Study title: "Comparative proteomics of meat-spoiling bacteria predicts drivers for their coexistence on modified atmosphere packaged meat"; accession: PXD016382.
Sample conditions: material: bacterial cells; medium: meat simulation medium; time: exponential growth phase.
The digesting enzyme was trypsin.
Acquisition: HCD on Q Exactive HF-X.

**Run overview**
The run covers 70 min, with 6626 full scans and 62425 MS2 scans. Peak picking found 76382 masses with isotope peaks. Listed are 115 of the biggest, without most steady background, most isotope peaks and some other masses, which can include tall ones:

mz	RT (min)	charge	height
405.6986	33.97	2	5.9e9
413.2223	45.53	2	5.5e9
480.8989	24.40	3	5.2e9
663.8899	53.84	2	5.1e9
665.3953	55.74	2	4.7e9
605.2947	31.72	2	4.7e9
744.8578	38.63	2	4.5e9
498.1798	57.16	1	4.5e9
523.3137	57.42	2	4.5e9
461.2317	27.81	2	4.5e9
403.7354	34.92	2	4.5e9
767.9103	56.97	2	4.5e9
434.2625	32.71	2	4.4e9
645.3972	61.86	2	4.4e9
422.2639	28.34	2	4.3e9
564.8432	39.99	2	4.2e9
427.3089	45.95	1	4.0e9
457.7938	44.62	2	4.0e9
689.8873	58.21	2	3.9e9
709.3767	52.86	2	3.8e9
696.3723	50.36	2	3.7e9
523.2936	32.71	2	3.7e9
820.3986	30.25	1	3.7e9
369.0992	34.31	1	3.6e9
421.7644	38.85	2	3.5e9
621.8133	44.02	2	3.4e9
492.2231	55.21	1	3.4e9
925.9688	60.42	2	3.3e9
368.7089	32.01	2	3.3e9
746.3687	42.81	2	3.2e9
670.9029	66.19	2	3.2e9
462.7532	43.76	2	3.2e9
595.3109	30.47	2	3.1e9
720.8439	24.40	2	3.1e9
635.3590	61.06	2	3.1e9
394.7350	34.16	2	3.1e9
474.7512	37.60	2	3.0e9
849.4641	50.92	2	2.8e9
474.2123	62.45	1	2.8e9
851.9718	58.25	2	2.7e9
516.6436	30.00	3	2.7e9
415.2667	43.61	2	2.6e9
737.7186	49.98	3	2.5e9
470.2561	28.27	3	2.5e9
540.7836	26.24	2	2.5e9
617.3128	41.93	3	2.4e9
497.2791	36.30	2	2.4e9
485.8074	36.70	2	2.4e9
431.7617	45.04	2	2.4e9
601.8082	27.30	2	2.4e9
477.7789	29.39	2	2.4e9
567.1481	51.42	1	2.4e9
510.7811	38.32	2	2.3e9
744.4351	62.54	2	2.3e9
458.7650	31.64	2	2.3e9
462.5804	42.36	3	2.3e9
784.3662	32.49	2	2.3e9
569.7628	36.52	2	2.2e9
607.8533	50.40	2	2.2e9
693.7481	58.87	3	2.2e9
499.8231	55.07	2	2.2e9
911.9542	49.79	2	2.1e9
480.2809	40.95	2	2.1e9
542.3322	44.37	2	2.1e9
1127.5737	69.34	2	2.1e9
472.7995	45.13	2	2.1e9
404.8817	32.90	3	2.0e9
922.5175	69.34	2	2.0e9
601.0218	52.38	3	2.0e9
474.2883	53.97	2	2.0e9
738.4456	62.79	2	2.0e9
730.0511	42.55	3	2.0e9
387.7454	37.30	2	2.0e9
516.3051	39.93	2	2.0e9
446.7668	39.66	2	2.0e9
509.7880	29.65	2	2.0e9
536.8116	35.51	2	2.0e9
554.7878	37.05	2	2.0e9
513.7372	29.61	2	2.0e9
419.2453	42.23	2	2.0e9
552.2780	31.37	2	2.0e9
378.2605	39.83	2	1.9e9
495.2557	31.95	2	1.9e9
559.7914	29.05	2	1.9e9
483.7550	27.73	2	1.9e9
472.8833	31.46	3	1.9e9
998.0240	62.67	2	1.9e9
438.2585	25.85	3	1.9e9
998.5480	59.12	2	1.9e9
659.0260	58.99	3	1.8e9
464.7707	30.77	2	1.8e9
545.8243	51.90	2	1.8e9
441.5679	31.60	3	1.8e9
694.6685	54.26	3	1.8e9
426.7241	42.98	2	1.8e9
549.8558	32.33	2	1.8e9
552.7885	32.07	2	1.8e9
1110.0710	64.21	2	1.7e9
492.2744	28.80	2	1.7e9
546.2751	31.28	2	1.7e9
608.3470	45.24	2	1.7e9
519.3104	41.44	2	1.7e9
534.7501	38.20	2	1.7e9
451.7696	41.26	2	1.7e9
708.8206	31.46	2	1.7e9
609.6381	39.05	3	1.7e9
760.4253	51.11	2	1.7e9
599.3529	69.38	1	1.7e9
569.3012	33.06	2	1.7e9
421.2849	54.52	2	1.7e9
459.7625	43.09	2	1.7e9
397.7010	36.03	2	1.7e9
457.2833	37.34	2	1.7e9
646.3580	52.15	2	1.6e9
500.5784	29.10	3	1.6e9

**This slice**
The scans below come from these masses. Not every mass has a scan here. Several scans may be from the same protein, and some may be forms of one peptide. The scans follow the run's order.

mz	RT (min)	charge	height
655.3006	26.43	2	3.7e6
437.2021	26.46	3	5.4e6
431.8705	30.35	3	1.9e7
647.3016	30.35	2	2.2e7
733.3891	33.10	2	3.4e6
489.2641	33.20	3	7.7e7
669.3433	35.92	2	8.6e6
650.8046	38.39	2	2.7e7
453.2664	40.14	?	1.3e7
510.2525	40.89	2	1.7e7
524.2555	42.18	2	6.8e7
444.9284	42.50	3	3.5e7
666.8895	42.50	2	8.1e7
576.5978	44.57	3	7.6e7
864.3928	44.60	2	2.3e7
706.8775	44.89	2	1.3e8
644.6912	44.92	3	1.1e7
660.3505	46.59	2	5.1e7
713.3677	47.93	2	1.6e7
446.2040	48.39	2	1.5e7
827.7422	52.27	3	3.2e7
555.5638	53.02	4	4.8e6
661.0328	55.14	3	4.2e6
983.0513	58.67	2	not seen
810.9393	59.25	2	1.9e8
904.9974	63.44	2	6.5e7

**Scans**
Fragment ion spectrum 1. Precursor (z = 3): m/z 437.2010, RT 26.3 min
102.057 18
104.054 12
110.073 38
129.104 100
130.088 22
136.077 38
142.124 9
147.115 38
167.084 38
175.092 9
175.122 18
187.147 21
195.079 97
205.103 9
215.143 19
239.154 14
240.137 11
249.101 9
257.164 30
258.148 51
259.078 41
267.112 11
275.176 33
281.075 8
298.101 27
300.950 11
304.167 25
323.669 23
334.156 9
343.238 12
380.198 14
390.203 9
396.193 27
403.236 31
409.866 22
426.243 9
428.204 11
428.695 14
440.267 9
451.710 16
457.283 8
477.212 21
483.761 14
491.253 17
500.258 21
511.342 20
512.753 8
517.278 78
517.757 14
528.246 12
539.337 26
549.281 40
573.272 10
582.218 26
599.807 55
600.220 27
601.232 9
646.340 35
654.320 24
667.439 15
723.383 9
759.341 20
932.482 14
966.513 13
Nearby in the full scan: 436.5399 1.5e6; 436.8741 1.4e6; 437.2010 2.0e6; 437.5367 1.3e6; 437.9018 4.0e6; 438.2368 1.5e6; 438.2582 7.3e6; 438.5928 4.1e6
Call: EM(ox)IEHYTDQK (0.99)
Protein: Osmoprotectant ABC transporter substrate-binding protein (RAK27_17100, A0AAW9JYI0)
Fragment ions:
a1	102.057
imm. M	104.054
imm. H	110.073
y1-H2O	129.104
y1-NH3	130.088
imm. Y	136.077
y1	147.115
y2-H2O	257.164
y2-NH3	258.148
b2-H2O	259.078
y2	275.176
internal IEH	380.198
y3	390.203
y6^2	396.193
y7-H2O^2	451.710
y4	491.253
y5	654.320

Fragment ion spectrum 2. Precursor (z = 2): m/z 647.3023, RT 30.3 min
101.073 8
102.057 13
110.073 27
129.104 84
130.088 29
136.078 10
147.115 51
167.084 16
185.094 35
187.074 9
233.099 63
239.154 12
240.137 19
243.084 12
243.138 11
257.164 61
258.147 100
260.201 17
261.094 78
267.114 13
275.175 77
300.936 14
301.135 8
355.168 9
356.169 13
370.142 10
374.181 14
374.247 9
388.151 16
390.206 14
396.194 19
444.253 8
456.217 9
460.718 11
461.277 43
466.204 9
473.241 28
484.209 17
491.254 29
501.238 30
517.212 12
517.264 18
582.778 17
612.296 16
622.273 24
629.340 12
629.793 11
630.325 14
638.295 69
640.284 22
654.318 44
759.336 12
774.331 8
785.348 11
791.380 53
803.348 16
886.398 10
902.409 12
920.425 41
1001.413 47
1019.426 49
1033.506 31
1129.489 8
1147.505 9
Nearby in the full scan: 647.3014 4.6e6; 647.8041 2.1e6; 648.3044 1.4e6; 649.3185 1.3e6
Compared with scan 1, this peptide measures about 15.99 Da lighter. Shared peaks include that scan's y1, y2, y3, y4, y5 and y6^2.
Call: EMIEHYTDQK (0.99)
Protein: Osmoprotectant ABC transporter substrate-binding protein (RAK27_17100, A0AAW9JYI0)
Fragment ions:
imm. Q	101.073
a1	102.057
imm. H	110.073
y1-H2O	129.104
y1-NH3	130.088
imm. Y	136.078
y1	147.115
a2	233.099
b2-H2O	243.084
internal IE	243.138
y2-H2O	257.164
y2-NH3	258.147
b2	261.094
internal EH	267.114
y2	275.175
internal HY	301.135
b3-H2O	356.169
b3	374.181
y3	390.206
y6^2	396.194
y7^2	460.718
y4-H2O	473.241
y4	491.254
internal HYTD	517.212
y8^2	517.264
y9^2	582.778
b5-H2O	622.273
precursor-H2O^2	638.295
b5	640.284
y5	654.318
b6-H2O	785.348
y6	791.380
b6	803.348
b7-H2O	886.398
y7-H2O	902.409
y7	920.425
b8-H2O	1001.413
b8	1019.426
y8	1033.506
b9-H2O	1129.489

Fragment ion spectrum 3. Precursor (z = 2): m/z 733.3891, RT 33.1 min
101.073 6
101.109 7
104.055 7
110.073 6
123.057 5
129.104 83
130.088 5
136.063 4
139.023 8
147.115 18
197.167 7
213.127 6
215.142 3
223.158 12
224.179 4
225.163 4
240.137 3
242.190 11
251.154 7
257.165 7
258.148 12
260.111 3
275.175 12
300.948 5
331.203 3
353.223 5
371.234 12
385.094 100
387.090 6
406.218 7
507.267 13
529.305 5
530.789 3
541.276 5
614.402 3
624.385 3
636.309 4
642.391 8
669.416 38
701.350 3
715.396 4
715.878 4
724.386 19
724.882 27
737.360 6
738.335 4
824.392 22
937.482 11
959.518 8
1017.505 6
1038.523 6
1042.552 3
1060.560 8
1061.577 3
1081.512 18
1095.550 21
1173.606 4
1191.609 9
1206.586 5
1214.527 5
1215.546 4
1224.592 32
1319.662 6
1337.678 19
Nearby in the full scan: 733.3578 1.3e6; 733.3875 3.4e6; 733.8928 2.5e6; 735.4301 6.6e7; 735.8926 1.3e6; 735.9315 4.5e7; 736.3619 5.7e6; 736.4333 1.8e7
Call: KLEGTISTETMQK (0.99)
Protein: Osmoprotectant ABC transporter substrate-binding protein (RAK27_17100, A0AAW9JYI0)
Fragment ions:
imm. Q	101.073
a1	101.109
imm. M	104.055
y1-H2O	129.104
y1-NH3	130.088
y1	147.115
internal TI	215.142
b2-H2O	224.179
b2-NH3	225.163
b2	242.190
y2-H2O	257.165
y2-NH3	258.148
internal MQ	260.111
y2	275.175
b3-H2O	353.223
b3	371.234
y3	406.218
y4	507.267
b5	529.305
b10^2	530.789
b6-H2O	624.385
y5	636.309
b6	642.391
precursor-H2O^2	724.386
precursor-NH3^2	724.882
y6	737.360
y7	824.392
y8	937.482
b9	959.518
y9	1038.523
b10-H2O	1042.552
b10	1060.560
y10	1095.550
b11-H2O	1173.606
b11	1191.609
y11-H2O	1206.586
y11	1224.592
b12	1319.662
y12	1337.678

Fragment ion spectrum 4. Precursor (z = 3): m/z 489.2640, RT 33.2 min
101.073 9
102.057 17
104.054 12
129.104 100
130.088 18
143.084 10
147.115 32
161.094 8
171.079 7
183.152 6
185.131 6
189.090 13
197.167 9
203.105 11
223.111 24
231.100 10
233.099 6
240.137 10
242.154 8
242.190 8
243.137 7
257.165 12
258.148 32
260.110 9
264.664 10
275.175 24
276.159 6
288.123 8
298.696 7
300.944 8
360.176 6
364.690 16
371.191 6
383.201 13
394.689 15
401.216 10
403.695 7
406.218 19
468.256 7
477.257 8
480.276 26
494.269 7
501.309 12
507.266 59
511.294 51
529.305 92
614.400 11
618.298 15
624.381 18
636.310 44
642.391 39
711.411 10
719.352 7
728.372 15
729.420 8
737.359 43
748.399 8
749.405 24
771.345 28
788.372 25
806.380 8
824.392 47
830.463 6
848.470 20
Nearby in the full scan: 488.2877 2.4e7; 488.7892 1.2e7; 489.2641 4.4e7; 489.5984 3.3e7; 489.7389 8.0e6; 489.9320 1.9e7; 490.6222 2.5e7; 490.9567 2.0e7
Same neutral mass as scan 3, in a different charge state and at about the same time. Recurring here: that scan's b6, y1, y2, y3, y4, y5, y6 and y7.
Call: KLEGTISTETMQK (0.99)
Protein: Osmoprotectant ABC transporter substrate-binding protein (RAK27_17100, A0AAW9JYI0)
Fragment ions:
imm. Q	101.073
imm. E	102.057
imm. M	104.054
y1-H2O	129.104
y1-NH3	130.088
y1	147.115
internal ST-CO	161.094
internal ST-H2O	171.079
internal ST	189.090
internal TE-CO	203.105
internal TE	231.100
internal TM	233.099
b2	242.190
internal LE	243.137
y2-H2O	257.165
y2-NH3	258.148
internal MQ	260.110
y2	275.175
internal EGT	288.123
y6-H2O^2	360.176
y7-H2O^2	403.695
y3	406.218
a5	501.309
y4	507.266
b5-H2O	511.294
b5	529.305
y5-H2O	618.298
b6-H2O	624.381
y5	636.310
b6	642.391
b7-H2O	711.411
y6-H2O	719.352
b7	729.420
y6	737.359
y7-H2O	806.380
y7	824.392

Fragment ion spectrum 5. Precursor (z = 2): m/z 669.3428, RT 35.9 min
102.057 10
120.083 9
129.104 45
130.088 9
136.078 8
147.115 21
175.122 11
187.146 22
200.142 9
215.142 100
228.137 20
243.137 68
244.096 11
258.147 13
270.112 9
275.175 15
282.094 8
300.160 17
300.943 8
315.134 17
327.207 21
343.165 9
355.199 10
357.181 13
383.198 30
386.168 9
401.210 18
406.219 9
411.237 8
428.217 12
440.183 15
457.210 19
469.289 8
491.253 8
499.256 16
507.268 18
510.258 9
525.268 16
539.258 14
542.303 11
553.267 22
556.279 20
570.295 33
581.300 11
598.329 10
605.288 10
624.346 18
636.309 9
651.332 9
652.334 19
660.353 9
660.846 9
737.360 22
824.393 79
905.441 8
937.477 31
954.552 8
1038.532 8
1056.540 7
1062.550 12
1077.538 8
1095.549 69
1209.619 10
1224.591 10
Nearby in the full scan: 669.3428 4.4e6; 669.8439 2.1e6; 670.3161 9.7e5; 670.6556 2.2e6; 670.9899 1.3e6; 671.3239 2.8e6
Against scan 3, the neutral mass is about 128.09 Da lighter. The peaks in common include that scan's y4, y5, y6, y7, y8, y9, y10 and y11. Moved by the same mass: that scan's b3 to 243.137 (b2 here), b5 to 401.210 (b4 here).
Call: LEGTISTETMQK (0.99)
Protein: Osmoprotectant ABC transporter substrate-binding protein (RAK27_17100, A0AAW9JYI0)
Fragment ions:
imm. E	102.057
y1-H2O	129.104
y1-NH3	130.088
y1	147.115
a2	215.142
b2	243.137
y2-NH3	258.147
y2	275.175
b3	300.160
b4-H2O	383.198
b4	401.210
y3	406.219
y4	507.268
y5	636.309
y6	737.360
y7	824.393
y8	937.477
y9	1038.532
y10-H2O	1077.538
y10	1095.549
y11	1224.591

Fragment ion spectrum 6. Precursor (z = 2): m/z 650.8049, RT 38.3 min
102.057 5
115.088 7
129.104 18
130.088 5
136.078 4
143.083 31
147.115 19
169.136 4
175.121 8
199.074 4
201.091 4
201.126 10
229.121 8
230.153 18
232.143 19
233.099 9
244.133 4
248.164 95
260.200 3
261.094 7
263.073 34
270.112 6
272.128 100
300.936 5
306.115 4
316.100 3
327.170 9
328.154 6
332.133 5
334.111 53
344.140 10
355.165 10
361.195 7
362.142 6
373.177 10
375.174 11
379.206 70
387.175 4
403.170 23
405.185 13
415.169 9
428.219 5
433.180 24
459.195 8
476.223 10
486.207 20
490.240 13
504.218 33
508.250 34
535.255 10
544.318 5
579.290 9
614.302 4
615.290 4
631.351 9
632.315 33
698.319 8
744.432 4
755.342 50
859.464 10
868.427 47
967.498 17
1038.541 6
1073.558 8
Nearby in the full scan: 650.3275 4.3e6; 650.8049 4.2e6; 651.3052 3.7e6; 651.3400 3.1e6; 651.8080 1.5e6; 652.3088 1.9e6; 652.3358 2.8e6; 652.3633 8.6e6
Call: M(ox)DAVLGYSTDGR (0.99)
Protein: Osmoprotectant ABC transporter substrate-binding protein (RAK27_17100, A0AAW9JYI0)
Fragment ions:
imm. Y	136.078
y1	175.121
b2-CH4SO	199.074
y2	232.143
b2	263.073
b3-CH4SO	270.112
a3	306.115
b3-H2O	316.100
b3	334.111
a4	405.185
b4-H2O	415.169
b4	433.180
y5	535.255
y6	698.319
y7	755.342
y8	868.427
y9	967.498
y10	1038.541

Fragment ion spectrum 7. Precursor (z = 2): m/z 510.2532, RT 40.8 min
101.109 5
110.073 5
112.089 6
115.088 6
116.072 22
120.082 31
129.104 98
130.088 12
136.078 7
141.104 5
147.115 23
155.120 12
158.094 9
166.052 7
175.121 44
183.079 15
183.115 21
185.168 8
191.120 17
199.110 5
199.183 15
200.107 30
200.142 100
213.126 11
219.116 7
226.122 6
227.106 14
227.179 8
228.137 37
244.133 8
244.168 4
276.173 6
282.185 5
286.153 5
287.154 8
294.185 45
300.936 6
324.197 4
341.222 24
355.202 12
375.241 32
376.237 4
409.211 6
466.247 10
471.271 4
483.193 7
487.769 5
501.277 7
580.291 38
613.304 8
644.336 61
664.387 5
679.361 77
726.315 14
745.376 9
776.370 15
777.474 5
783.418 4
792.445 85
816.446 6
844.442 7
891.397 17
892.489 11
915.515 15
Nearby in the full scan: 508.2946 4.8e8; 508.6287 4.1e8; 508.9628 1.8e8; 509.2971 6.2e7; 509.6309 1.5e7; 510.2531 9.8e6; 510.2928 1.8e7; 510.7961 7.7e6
Call: KDYGFDFK (0.99)
Protein: Osmoprotectant ABC transporter substrate-binding protein (RAK27_17100, A0AAW9JYI0)
Fragment ions:
a1	101.109
imm. F	120.082
y1-H2O	129.104
y1-NH3	130.088
imm. Y	136.078
y1	147.115
b2-H2O	226.122
b2-NH3	227.106
b2	244.133
y2-H2O	276.173
y2	294.185
y3	409.211
y5	613.304
b6	726.315
y6	776.370
y7	891.397

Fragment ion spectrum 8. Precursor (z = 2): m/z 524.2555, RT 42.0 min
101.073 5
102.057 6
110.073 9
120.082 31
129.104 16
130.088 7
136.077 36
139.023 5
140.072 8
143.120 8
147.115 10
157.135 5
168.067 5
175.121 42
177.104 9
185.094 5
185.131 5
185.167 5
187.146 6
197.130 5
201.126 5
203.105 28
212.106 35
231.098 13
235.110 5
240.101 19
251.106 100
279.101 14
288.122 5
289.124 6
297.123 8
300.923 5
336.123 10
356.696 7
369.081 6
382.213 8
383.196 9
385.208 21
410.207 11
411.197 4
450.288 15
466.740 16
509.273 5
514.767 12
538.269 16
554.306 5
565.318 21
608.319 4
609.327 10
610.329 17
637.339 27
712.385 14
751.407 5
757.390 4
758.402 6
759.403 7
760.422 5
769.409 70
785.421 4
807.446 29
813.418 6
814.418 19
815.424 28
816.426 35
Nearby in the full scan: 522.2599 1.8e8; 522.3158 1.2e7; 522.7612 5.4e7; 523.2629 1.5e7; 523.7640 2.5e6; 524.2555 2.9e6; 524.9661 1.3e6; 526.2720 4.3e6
Call: DYGFDFKR (0.99)
Protein: Osmoprotectant ABC transporter substrate-binding protein (RAK27_17100, A0AAW9JYI0)
Fragment ions:
imm. F	120.082
imm. Y	136.077
y1	175.121
a2	251.106
b2	279.101
b3	336.123
y5^2	356.696
y6^2	385.208
y3	450.288
y7^2	466.740
internal FDFK	538.269
y4	565.318
y5	712.385
y6	769.409

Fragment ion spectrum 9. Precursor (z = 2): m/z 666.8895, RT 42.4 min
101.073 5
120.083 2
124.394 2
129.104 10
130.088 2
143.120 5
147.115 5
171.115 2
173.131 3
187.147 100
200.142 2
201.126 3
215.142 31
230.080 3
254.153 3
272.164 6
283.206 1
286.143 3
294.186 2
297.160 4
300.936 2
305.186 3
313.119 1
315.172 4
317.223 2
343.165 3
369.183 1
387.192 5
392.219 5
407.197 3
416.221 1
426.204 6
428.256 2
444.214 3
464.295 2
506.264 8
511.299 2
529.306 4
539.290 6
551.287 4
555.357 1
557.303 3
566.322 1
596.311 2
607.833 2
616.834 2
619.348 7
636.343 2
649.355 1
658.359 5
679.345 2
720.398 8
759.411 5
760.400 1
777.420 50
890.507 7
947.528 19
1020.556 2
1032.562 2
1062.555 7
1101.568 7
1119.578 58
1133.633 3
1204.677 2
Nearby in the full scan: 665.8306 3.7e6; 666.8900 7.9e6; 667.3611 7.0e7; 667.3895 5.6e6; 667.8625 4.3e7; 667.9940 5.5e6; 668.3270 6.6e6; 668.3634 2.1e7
Call: KALEIVQQEFK (0.90)
Protein: Osmoprotectant ABC transporter substrate-binding protein (RAK27_17100, A0AAW9JYI0)
Fragment ions:
imm. Q	101.073
imm. F	120.083
y1-H2O	129.104
y1-NH3	130.088
y1	147.115
b2	200.142
y2	294.186
b9-H2O^2	511.299
y4	551.287
b5	555.357
y5	679.345
y6-H2O	760.400
y8	1020.556
y9	1133.633
y10	1204.677
Likely interfering peptide: TLGDGLGTLNSGTK/2 at m/z 667.36, with b2 215.142, b3 272.164, y3 305.186, b4 387.192, y4 392.219, b5 444.214, y5 506.264, b6 557.303, y6 619.348, y7 720.398, y8 777.420, y9 890.507, y10 947.528, y11 1062.555, y12 1119.578

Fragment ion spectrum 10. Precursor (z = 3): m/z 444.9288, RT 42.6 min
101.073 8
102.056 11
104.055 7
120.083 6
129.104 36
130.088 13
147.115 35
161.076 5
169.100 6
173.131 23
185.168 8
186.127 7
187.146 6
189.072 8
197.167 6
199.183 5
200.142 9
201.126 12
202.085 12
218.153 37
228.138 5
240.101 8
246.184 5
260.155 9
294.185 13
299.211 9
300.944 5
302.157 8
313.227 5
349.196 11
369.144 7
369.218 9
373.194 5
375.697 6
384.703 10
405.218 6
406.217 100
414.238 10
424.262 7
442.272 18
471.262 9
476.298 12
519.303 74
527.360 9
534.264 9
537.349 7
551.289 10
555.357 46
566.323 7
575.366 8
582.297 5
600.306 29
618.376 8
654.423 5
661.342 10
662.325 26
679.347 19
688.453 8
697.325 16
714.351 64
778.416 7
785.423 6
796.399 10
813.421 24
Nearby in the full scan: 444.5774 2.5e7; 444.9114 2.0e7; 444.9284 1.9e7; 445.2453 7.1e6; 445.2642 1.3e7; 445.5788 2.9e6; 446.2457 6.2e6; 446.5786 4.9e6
Same neutral mass as scan 9, in a different charge state and at about the same time. Recurring here: that scan's b2, b5, y1, y2, y4 and y5.
Call: KALEIVQQEFK (0.99)
Protein: Osmoprotectant ABC transporter substrate-binding protein (RAK27_17100, A0AAW9JYI0)
Fragment ions:
imm. Q	101.073
imm. E	102.056
imm. F	120.083
y1-H2O	129.104
y1-NH3	130.088
y1	147.115
b2	200.142
y2	294.185
b3	313.227
y3-H2O	405.218
b4-H2O	424.262
b4	442.272
a5	527.360
y4-NH3	534.264
b5-H2O	537.349
y4	551.289
b5	555.357
b6	654.423
y5-H2O	661.342
y5-NH3	662.325
y5	679.347
y6	778.416
Likely interfering peptide: KGLDGENVLGMAK/3 at m/z 444.58, with b2 186.127, y2 218.153, b3 299.211, y3 349.196, y4 406.217, b4 414.238, b5 471.262, y5 519.303, b6 600.306, y6 618.376, b7 714.351, b8 813.421

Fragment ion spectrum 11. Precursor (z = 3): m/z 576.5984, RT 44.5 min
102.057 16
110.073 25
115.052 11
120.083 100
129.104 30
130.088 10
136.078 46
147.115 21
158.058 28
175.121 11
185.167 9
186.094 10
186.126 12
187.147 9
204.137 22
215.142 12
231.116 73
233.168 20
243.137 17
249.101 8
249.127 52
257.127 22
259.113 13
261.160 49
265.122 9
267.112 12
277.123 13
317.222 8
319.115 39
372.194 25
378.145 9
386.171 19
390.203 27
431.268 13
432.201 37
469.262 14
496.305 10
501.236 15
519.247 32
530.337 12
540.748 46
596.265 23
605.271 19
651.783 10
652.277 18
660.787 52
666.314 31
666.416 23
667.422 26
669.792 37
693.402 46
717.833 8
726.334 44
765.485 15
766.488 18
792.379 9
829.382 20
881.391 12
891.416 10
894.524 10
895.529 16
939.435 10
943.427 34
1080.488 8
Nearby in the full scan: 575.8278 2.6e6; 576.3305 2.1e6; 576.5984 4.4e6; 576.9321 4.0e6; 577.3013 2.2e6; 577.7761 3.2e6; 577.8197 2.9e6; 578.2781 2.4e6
Call: EFLEEHNYFEEGGK (0.99)
Protein: Osmoprotectant ABC transporter substrate-binding protein (RAK27_17100, A0AAW9JYI0)
Fragment ions:
a1	102.057
imm. H	110.073
internal GG	115.052
imm. F	120.083
y1-H2O	129.104
y1-NH3	130.088
imm. Y	136.078
y1	147.115
y2-H2O	186.126
y2	204.137
internal LE-CO	215.142
internal LE	243.137
internal EH-H2O	249.101
a2	249.127
b2-H2O	259.113
y3	261.160
internal EH	267.112
b2	277.123
b3-H2O	372.194
b3	390.203
b4-H2O	501.236
b4	519.247
y9^2	540.748
b9-H2O^2	596.265
b9^2	605.271
b10-H2O^2	660.787
y6	666.314
b10^2	669.792
y12^2	726.334
y7	829.382
b7-H2O	881.391
y8	943.427
y9	1080.488

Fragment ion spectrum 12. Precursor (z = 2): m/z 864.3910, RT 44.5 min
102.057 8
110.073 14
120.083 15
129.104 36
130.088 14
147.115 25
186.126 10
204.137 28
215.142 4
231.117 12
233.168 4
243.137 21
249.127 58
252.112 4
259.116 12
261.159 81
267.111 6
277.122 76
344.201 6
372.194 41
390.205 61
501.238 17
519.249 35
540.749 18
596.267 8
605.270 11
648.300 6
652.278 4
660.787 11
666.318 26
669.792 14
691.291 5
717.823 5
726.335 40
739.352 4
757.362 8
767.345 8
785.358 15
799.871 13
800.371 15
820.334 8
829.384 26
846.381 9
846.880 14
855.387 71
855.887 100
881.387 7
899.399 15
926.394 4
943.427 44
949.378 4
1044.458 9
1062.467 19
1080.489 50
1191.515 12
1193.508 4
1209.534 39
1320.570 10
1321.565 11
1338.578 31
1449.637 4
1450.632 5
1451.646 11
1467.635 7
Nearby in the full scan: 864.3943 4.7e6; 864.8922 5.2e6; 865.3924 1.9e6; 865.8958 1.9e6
The same neutral mass as scan 11, in a different charge state and at about the same time. Recurring here: that scan's y2, y3, y6, y7, y8, y9, y9^2 and y12^2.
Call: EFLEEHNYFEEGGK (0.99)
Protein: Osmoprotectant ABC transporter substrate-binding protein (RAK27_17100, A0AAW9JYI0)
Fragment ions:
a1	102.057
imm. H	110.073
imm. F	120.083
y1-H2O	129.104
y1-NH3	130.088
y1	147.115
y2-H2O	186.126
y2	204.137
internal LE-CO	215.142
internal LE	243.137
a2	249.127
internal HN	252.112
y3	261.159
internal EH	267.111
b2	277.122
b3-H2O	372.194
b3	390.205
b4-H2O	501.238
b4	519.249
y9^2	540.749
b9-H2O^2	596.267
b9^2	605.270
b5	648.300
b10-H2O^2	660.787
y6	666.318
b10^2	669.792
y12-NH3^2	717.823
y12^2	726.335
a6	757.362
b6-H2O	767.345
b6	785.358
y13^2	799.871
y13^2 isotope	800.371
y7	829.384
precursor-H2O^2	855.387
precursor-NH3^2	855.887
b7-H2O	881.387
b7	899.399
y8-NH3	926.394
y8	943.427
b8-H2O	1044.458
b8	1062.467
y9	1080.489
b9	1209.534
b10-H2O	1320.570
b10-NH3	1321.565
b10	1338.578
b11	1467.635

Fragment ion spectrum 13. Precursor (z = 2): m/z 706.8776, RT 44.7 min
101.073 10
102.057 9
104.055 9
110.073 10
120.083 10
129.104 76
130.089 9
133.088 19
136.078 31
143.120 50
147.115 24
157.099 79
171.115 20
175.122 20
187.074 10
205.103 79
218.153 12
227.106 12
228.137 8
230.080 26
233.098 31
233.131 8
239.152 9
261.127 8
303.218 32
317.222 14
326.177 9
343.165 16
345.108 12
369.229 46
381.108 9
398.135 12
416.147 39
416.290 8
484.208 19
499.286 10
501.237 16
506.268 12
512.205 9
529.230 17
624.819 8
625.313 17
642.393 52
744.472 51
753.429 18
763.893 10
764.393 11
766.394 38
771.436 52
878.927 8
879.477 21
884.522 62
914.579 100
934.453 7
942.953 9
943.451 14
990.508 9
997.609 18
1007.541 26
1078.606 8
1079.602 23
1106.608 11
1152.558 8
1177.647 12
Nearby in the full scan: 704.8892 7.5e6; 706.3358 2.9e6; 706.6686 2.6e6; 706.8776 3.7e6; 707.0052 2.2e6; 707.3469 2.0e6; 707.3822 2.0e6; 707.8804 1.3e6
Call: ADNDLIEPEVVAK (0.99)
Protein: Osmoprotectant ABC transporter substrate-binding protein (RAK27_17100, A0AAW9JYI0)
Fragment ions:
imm. E	102.057
y1-H2O	129.104
y1-NH3	130.089
y1	147.115
b2	187.074
y2	218.153
y3	317.222
internal PEV	326.177
internal NDL	343.165
internal DND	345.108
b4-H2O	398.135
b4	416.147
y4	416.290
a5	501.237
b5-NH3	512.205
b5	529.230
y6	642.393
y7-H2O	753.429
y7	771.436
y8	884.522
y9	997.609

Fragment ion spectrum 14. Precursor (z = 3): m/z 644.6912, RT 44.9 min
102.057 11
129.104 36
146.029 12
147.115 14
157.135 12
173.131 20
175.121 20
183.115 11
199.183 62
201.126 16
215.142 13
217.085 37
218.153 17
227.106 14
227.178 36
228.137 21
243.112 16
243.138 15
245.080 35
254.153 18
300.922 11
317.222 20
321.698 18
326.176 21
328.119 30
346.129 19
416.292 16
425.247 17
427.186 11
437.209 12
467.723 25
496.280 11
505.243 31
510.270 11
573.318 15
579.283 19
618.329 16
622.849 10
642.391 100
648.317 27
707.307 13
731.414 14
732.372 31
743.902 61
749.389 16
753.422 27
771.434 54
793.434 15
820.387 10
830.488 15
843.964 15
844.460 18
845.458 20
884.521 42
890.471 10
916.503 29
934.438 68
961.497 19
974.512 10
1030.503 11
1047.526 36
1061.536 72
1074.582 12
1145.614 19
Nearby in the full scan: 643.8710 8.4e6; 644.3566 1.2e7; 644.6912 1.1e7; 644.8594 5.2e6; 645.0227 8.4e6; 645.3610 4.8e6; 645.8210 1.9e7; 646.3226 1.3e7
Call: LNYKADNDLIEPEVVAK via the M+1 peak (0.90)
Protein: Osmoprotectant ABC transporter substrate-binding protein (RAK27_17100, A0AAW9JYI0)
Fragment ions:
imm. E	102.057
y1-H2O	129.104
y1	147.115
y2-NH3	201.126
y2	218.153
b2	228.137
y3	317.222
y6^2	321.698
internal PEV	326.176
y4	416.292
internal PEVV	425.247
b8^2	467.723
internal PEVVA	496.280
y6	642.391
y7-H2O	753.422
y7	771.434
y8	884.521
b8	934.438
b9-NH3	1030.503
b9	1047.526

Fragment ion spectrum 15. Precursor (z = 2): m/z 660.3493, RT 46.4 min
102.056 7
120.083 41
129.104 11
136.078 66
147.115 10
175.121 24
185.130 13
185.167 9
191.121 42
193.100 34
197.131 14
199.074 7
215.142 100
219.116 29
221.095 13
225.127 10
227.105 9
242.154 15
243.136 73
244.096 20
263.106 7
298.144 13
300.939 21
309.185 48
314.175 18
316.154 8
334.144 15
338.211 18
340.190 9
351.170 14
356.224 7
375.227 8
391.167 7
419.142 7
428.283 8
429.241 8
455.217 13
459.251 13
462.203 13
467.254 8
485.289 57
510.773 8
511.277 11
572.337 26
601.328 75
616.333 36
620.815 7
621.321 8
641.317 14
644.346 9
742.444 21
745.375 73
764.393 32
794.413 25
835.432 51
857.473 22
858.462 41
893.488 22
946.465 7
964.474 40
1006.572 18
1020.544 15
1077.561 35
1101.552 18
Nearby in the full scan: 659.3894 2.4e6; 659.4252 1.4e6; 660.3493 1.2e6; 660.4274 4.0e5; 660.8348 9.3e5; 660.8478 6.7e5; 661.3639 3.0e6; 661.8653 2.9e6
Call: EILEAYPEIDK (0.99)
Protein: Osmoprotectant ABC transporter substrate-binding protein (RAK27_17100, A0AAW9JYI0)
Fragment ions:
a1	102.056
y1-H2O	129.104
imm. Y	136.078
y1	147.115
a2	215.142
b2-H2O	225.127
b2	243.136
internal LEA	314.175
b3-H2O	338.211
internal PEI	340.190
b3	356.224
y3	375.227
internal PEID	455.217
b4-H2O	467.254
y5	601.328
y6	764.393
y7	835.432
y8-H2O	946.465
y8	964.474
y9	1077.561

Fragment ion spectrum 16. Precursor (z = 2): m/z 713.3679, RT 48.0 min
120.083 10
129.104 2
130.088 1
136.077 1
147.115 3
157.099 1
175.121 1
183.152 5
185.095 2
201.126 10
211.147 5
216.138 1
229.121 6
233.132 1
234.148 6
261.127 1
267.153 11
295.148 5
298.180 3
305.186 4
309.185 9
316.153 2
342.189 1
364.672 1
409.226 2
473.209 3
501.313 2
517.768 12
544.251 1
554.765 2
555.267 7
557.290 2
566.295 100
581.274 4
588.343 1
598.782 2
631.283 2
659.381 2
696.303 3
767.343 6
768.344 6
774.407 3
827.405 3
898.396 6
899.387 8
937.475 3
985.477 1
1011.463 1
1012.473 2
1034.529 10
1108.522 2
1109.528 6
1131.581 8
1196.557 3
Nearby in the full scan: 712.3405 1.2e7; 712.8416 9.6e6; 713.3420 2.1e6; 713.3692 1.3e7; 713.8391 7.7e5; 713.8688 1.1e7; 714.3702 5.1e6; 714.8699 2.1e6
Call: FFPPYDASPVASK (0.99)
Protein: Osmoprotectant ABC transporter substrate-binding protein (RAK27_17100, A0AAW9JYI0)
Fragment ions:
imm. F	120.083
y1-H2O	129.104
y1-NH3	130.088
imm. Y	136.077
y1	147.115
internal SP-CO	157.099
internal SP	185.095
y2-H2O	216.138
internal PY-CO	233.132
y2	234.148
internal PY	261.127
a2	267.153
b2	295.148
y3	305.186
internal FPP	342.189
internal PPYD	473.209
y5	501.313
y10^2	517.768
internal PPYDA	544.251
y11-H2O^2	557.290
y11^2	566.295
y6	588.343
internal PPYDAS	631.283
y7	659.381
b6	767.343
y8	774.407
y9	937.475
y10	1034.529
y11	1131.581
Likely interfering peptide: DISPLMADGDAYR/2 at m/z 712.34, with y1 175.121, b2 229.121, b3 316.153, y3 409.226, y5 581.274, y6 696.303, y9 1011.463, y10 1108.522

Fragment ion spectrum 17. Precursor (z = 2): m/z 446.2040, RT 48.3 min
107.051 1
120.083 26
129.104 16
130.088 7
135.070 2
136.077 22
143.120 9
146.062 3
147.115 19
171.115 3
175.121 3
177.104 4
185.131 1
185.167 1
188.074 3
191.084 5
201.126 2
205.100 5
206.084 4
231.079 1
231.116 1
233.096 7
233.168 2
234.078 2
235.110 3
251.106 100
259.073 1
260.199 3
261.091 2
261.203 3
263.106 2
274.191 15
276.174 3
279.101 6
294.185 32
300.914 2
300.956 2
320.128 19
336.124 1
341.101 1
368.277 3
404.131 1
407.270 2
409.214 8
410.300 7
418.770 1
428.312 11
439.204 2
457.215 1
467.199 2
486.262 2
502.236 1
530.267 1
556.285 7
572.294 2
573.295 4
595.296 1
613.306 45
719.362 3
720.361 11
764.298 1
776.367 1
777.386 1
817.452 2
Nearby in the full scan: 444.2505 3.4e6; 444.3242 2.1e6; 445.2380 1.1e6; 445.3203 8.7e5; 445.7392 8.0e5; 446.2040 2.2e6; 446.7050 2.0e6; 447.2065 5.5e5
Relative to scan 7, the neutral mass is about 128.10 Da lighter. Shared peaks include scan 7's y1, y2, y3, y5 and y6.
Call: DYGFDFK (0.99)
Protein: Osmoprotectant ABC transporter substrate-binding protein (RAK27_17100, A0AAW9JYI0)
Fragment ions:
imm. F	120.083
y1-H2O	129.104
y1-NH3	130.088
imm. Y	136.077
y1	147.115
internal GF-CO	177.104
internal GF	205.100
internal FD-CO	235.110
a2	251.106
b2-H2O	261.091
internal FD	263.106
y2-H2O	276.174
b2	279.101
y2	294.185
internal GFD	320.128
b3	336.124
y3	409.214
internal GFDF	467.199
y4	556.285
y5-H2O	595.296
y5	613.306
y6	776.367

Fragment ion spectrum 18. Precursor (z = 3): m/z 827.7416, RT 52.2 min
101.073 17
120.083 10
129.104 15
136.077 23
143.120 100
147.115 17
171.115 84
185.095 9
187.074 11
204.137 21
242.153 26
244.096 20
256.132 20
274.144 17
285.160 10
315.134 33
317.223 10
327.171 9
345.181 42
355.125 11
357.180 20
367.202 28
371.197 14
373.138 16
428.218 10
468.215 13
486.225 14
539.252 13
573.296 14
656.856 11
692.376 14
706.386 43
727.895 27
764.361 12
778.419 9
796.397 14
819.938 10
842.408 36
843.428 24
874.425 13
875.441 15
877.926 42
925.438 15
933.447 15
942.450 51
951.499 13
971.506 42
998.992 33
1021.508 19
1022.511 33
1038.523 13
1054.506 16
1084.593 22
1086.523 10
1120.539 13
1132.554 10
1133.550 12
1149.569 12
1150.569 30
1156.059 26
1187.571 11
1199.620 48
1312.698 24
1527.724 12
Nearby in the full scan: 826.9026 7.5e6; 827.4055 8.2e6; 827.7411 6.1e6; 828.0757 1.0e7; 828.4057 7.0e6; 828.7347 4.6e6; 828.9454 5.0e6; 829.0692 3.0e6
Call: AVADQLEAGVDTSWLEKEGDGYK (0.99)
Protein: Osmoprotectant ABC transporter substrate-binding protein (RAK27_17100, A0AAW9JYI0)
Fragment ions:
imm. Q	101.073
y1-H2O	129.104
imm. Y	136.077
a2	143.120
y1	147.115
b2	171.115
internal AD	187.074
b3	242.153
internal DQ	244.096
internal ADQ	315.134
b4	357.180
y3	367.202
internal QLE	371.197
internal ADQL	428.218
b5-NH3	468.215
internal DQLE	486.225
y5	539.252
y13^2	764.361
y7	796.397
y15^2	842.408
y16^2	877.926
y8	925.438
y17-H2O^2	933.447
y17^2	942.450
y18^2	998.992
y9	1038.523
y19-NH3^2	1054.506
b21^2	1086.523
y20^2	1120.539
y21^2	1156.059
y13	1527.724

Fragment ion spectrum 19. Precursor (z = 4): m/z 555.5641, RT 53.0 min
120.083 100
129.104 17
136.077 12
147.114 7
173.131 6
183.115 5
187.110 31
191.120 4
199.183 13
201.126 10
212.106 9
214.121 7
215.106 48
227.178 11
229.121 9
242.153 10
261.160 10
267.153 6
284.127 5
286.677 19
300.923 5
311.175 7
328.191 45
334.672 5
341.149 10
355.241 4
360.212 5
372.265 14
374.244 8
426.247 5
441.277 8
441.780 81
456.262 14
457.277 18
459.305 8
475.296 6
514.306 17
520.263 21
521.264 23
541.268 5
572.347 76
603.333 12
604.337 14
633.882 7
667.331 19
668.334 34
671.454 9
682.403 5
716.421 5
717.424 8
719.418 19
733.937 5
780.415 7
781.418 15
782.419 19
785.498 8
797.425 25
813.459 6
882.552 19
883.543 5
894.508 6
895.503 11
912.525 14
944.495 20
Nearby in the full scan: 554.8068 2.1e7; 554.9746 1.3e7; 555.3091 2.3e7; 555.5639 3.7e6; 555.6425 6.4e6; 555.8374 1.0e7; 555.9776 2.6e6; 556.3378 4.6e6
Call: YTGTDLTSILQLPAEKDPKK via the M+1 peak (0.80)
Protein: Osmoprotectant ABC transporter substrate-binding protein (RAK27_17100, A0AAW9JYI0), if the peptide is right
Fragment ions:
y1-H2O	129.104
imm. Y	136.077
y1	147.114
y3-NH3	355.241
y3	372.265
y11^2	633.882
y13^2	733.937
y8-H2O	894.508
y8-NH3	895.503
y8	912.525

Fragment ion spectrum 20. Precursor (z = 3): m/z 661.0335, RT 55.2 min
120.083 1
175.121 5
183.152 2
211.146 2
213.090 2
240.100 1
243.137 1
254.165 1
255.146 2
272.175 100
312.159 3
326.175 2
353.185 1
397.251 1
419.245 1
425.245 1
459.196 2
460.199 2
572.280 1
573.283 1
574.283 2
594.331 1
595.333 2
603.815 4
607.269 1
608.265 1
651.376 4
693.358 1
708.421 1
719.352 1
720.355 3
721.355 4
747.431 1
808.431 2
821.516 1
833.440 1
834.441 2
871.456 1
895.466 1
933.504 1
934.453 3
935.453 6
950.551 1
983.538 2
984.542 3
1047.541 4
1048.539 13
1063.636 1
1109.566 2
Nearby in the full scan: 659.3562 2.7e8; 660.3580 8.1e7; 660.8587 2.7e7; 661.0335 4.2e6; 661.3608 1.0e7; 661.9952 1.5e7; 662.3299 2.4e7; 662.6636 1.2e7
Call: unknown

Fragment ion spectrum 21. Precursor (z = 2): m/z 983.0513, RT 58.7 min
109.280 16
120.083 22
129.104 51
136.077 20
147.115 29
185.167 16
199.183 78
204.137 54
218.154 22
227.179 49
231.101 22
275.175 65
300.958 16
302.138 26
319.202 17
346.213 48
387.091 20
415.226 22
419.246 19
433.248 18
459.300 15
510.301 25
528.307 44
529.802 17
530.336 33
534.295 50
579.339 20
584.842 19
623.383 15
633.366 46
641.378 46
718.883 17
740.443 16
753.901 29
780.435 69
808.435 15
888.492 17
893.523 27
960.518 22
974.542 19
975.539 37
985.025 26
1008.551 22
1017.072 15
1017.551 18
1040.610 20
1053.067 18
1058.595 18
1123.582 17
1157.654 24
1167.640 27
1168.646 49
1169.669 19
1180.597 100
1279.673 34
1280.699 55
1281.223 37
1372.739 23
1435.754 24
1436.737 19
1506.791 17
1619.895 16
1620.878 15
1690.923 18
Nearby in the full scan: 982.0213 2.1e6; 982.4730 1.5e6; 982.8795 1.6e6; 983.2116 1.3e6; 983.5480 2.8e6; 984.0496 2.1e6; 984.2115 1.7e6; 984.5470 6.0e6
Call: RVYPMQIGLVYDALAAGK (0.99)
Protein: Osmoprotectant ABC transporter substrate-binding protein (RAK27_17100, A0AAW9JYI0)
Fragment ions:
y1-H2O	129.104
imm. Y	136.077
y1	147.115
y2	204.137
y3	275.175
y4	346.213
b3	419.246
internal GLVY	433.248
y5	459.300
b9^2	529.802
y6	530.336
b10^2	579.339
b13^2	753.901
y8	808.435
b7	888.492
precursor-NH3^2	974.542
b9	1058.595
b10	1157.654
b12	1435.754
b13	1506.791
b14	1619.895
b15	1690.923

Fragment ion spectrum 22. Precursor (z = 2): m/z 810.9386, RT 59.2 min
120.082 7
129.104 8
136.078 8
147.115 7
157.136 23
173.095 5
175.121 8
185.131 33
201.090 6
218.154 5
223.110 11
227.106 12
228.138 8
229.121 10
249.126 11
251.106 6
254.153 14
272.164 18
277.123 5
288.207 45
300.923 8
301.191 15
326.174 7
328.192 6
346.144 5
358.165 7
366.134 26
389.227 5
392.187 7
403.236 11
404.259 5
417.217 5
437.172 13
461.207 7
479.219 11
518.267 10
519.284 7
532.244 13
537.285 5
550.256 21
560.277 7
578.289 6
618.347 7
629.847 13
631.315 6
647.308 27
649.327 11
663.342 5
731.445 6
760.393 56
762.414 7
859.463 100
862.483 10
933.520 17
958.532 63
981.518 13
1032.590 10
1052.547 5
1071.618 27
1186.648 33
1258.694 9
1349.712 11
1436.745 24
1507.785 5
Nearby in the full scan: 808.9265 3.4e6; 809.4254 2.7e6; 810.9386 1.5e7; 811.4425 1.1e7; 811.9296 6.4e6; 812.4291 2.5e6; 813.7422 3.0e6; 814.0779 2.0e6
Call: IASYDLVVLEDDLR (0.99)
Protein: Osmoprotectant ABC transporter substrate-binding protein (RAK27_17100, A0AAW9JYI0)
Fragment ions:
imm. Y	136.078
a2	157.136
y1	175.121
b2	185.131
internal SY-CO	223.110
internal DL	229.121
internal SY	251.106
b3-H2O	254.153
b3	272.164
y2	288.207
internal DLV	328.192
internal LED	358.165
internal SYD	366.134
internal YDL	392.187
y3	403.236
b4-H2O	417.217
internal ASYD	437.172
internal SYDL	479.219
y4	518.267
b5-H2O	532.244
b5	550.256
y5	647.308
b6	663.342
y6	760.393
b7	762.414
y7	859.463
y8	958.532
y9	1071.618
y10	1186.648
y11	1349.712
y12	1436.745
y13	1507.785

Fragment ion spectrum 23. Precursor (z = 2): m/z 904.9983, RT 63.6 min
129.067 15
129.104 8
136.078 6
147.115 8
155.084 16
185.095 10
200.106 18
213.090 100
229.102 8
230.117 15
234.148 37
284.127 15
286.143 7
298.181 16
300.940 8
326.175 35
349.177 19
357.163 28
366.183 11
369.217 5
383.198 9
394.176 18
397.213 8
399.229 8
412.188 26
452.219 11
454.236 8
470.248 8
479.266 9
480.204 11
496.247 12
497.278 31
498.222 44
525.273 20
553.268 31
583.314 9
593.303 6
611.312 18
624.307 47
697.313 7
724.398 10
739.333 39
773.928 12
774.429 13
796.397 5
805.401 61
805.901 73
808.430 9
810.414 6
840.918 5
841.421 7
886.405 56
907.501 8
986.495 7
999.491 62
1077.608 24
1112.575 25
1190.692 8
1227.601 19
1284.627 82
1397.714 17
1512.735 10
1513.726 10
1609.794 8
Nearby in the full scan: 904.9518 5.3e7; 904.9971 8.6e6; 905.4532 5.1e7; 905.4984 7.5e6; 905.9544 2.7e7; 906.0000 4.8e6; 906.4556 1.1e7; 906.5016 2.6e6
Call: VYPMQIGLVYDALAAGK (0.90)
Protein: Osmoprotectant ABC transporter substrate-binding protein (RAK27_17100, A0AAW9JYI0)
Fragment ions:
y1-H2O	129.104
imm. Y	136.078
y1	147.115
y15^2	773.928
y15^2 isotope	774.429
y8	808.430
y9	907.501
y11	1077.608
y12	1190.692

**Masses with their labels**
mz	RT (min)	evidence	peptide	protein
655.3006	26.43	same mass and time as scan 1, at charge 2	EM(ox)IEHYTDQK	Osmoprotectant ABC transporter substrate-binding protein (A0AAW9JYI0)
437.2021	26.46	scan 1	EM(ox)IEHYTDQK	Osmoprotectant ABC transporter substrate-binding protein (A0AAW9JYI0)
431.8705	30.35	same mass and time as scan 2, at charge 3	EMIEHYTDQK	Osmoprotectant ABC transporter substrate-binding protein (A0AAW9JYI0)
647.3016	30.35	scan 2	EMIEHYTDQK	Osmoprotectant ABC transporter substrate-binding protein (A0AAW9JYI0)
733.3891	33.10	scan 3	KLEGTISTETMQK	Osmoprotectant ABC transporter substrate-binding protein (A0AAW9JYI0)
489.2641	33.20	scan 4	KLEGTISTETMQK	Osmoprotectant ABC transporter substrate-binding protein (A0AAW9JYI0)
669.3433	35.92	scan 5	LEGTISTETMQK	Osmoprotectant ABC transporter substrate-binding protein (A0AAW9JYI0)
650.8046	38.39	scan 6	M(ox)DAVLGYSTDGR	Osmoprotectant ABC transporter substrate-binding protein (A0AAW9JYI0)
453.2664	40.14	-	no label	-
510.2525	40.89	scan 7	KDYGFDFK	Osmoprotectant ABC transporter substrate-binding protein (A0AAW9JYI0)
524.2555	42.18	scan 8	DYGFDFKR	Osmoprotectant ABC transporter substrate-binding protein (A0AAW9JYI0)
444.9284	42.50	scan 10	KALEIVQQEFK	Osmoprotectant ABC transporter substrate-binding protein (A0AAW9JYI0)
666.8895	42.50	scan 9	KALEIVQQEFK	Osmoprotectant ABC transporter substrate-binding protein (A0AAW9JYI0)
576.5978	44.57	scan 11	EFLEEHNYFEEGGK	Osmoprotectant ABC transporter substrate-binding protein (A0AAW9JYI0)
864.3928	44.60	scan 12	EFLEEHNYFEEGGK	Osmoprotectant ABC transporter substrate-binding protein (A0AAW9JYI0)
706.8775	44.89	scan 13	ADNDLIEPEVVAK	Osmoprotectant ABC transporter substrate-binding protein (A0AAW9JYI0)
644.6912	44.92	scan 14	LNYKADNDLIEPEVVAK via the M+1 peak	Osmoprotectant ABC transporter substrate-binding protein (A0AAW9JYI0)
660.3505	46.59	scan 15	EILEAYPEIDK	Osmoprotectant ABC transporter substrate-binding protein (A0AAW9JYI0)
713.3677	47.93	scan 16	FFPPYDASPVASK	Osmoprotectant ABC transporter substrate-binding protein (A0AAW9JYI0)
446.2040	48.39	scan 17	DYGFDFK	Osmoprotectant ABC transporter substrate-binding protein (A0AAW9JYI0)
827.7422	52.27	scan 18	AVADQLEAGVDTSWLEKEGDGYK	Osmoprotectant ABC transporter substrate-binding protein (A0AAW9JYI0)
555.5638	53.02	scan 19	YTGTDLTSILQLPAEKDPKK via the M+1 peak (uncertain)	Osmoprotectant ABC transporter substrate-binding protein (A0AAW9JYI0), if the peptide is right
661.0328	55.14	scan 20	no label	-
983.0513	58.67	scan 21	RVYPMQIGLVYDALAAGK	Osmoprotectant ABC transporter substrate-binding protein (A0AAW9JYI0)
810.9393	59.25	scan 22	IASYDLVVLEDDLR	Osmoprotectant ABC transporter substrate-binding protein (A0AAW9JYI0)
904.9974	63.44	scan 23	VYPMQIGLVYDALAAGK	Osmoprotectant ABC transporter substrate-binding protein (A0AAW9JYI0)

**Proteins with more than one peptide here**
- Scans 1, 2, 3, 4, 5, 6, 7, 8, 9, 10, 11, 12, 13, 14, 15, 16, 17, 18, 21, 22 and 23: 17 peptides of Osmoprotectant ABC transporter substrate-binding protein (RAK27_17100, A0AAW9JYI0). These scans cover residues 53-62, 110-120, 159-181, 185-260 and 264-307 of its 307 residues. Scan 19 may belong here too.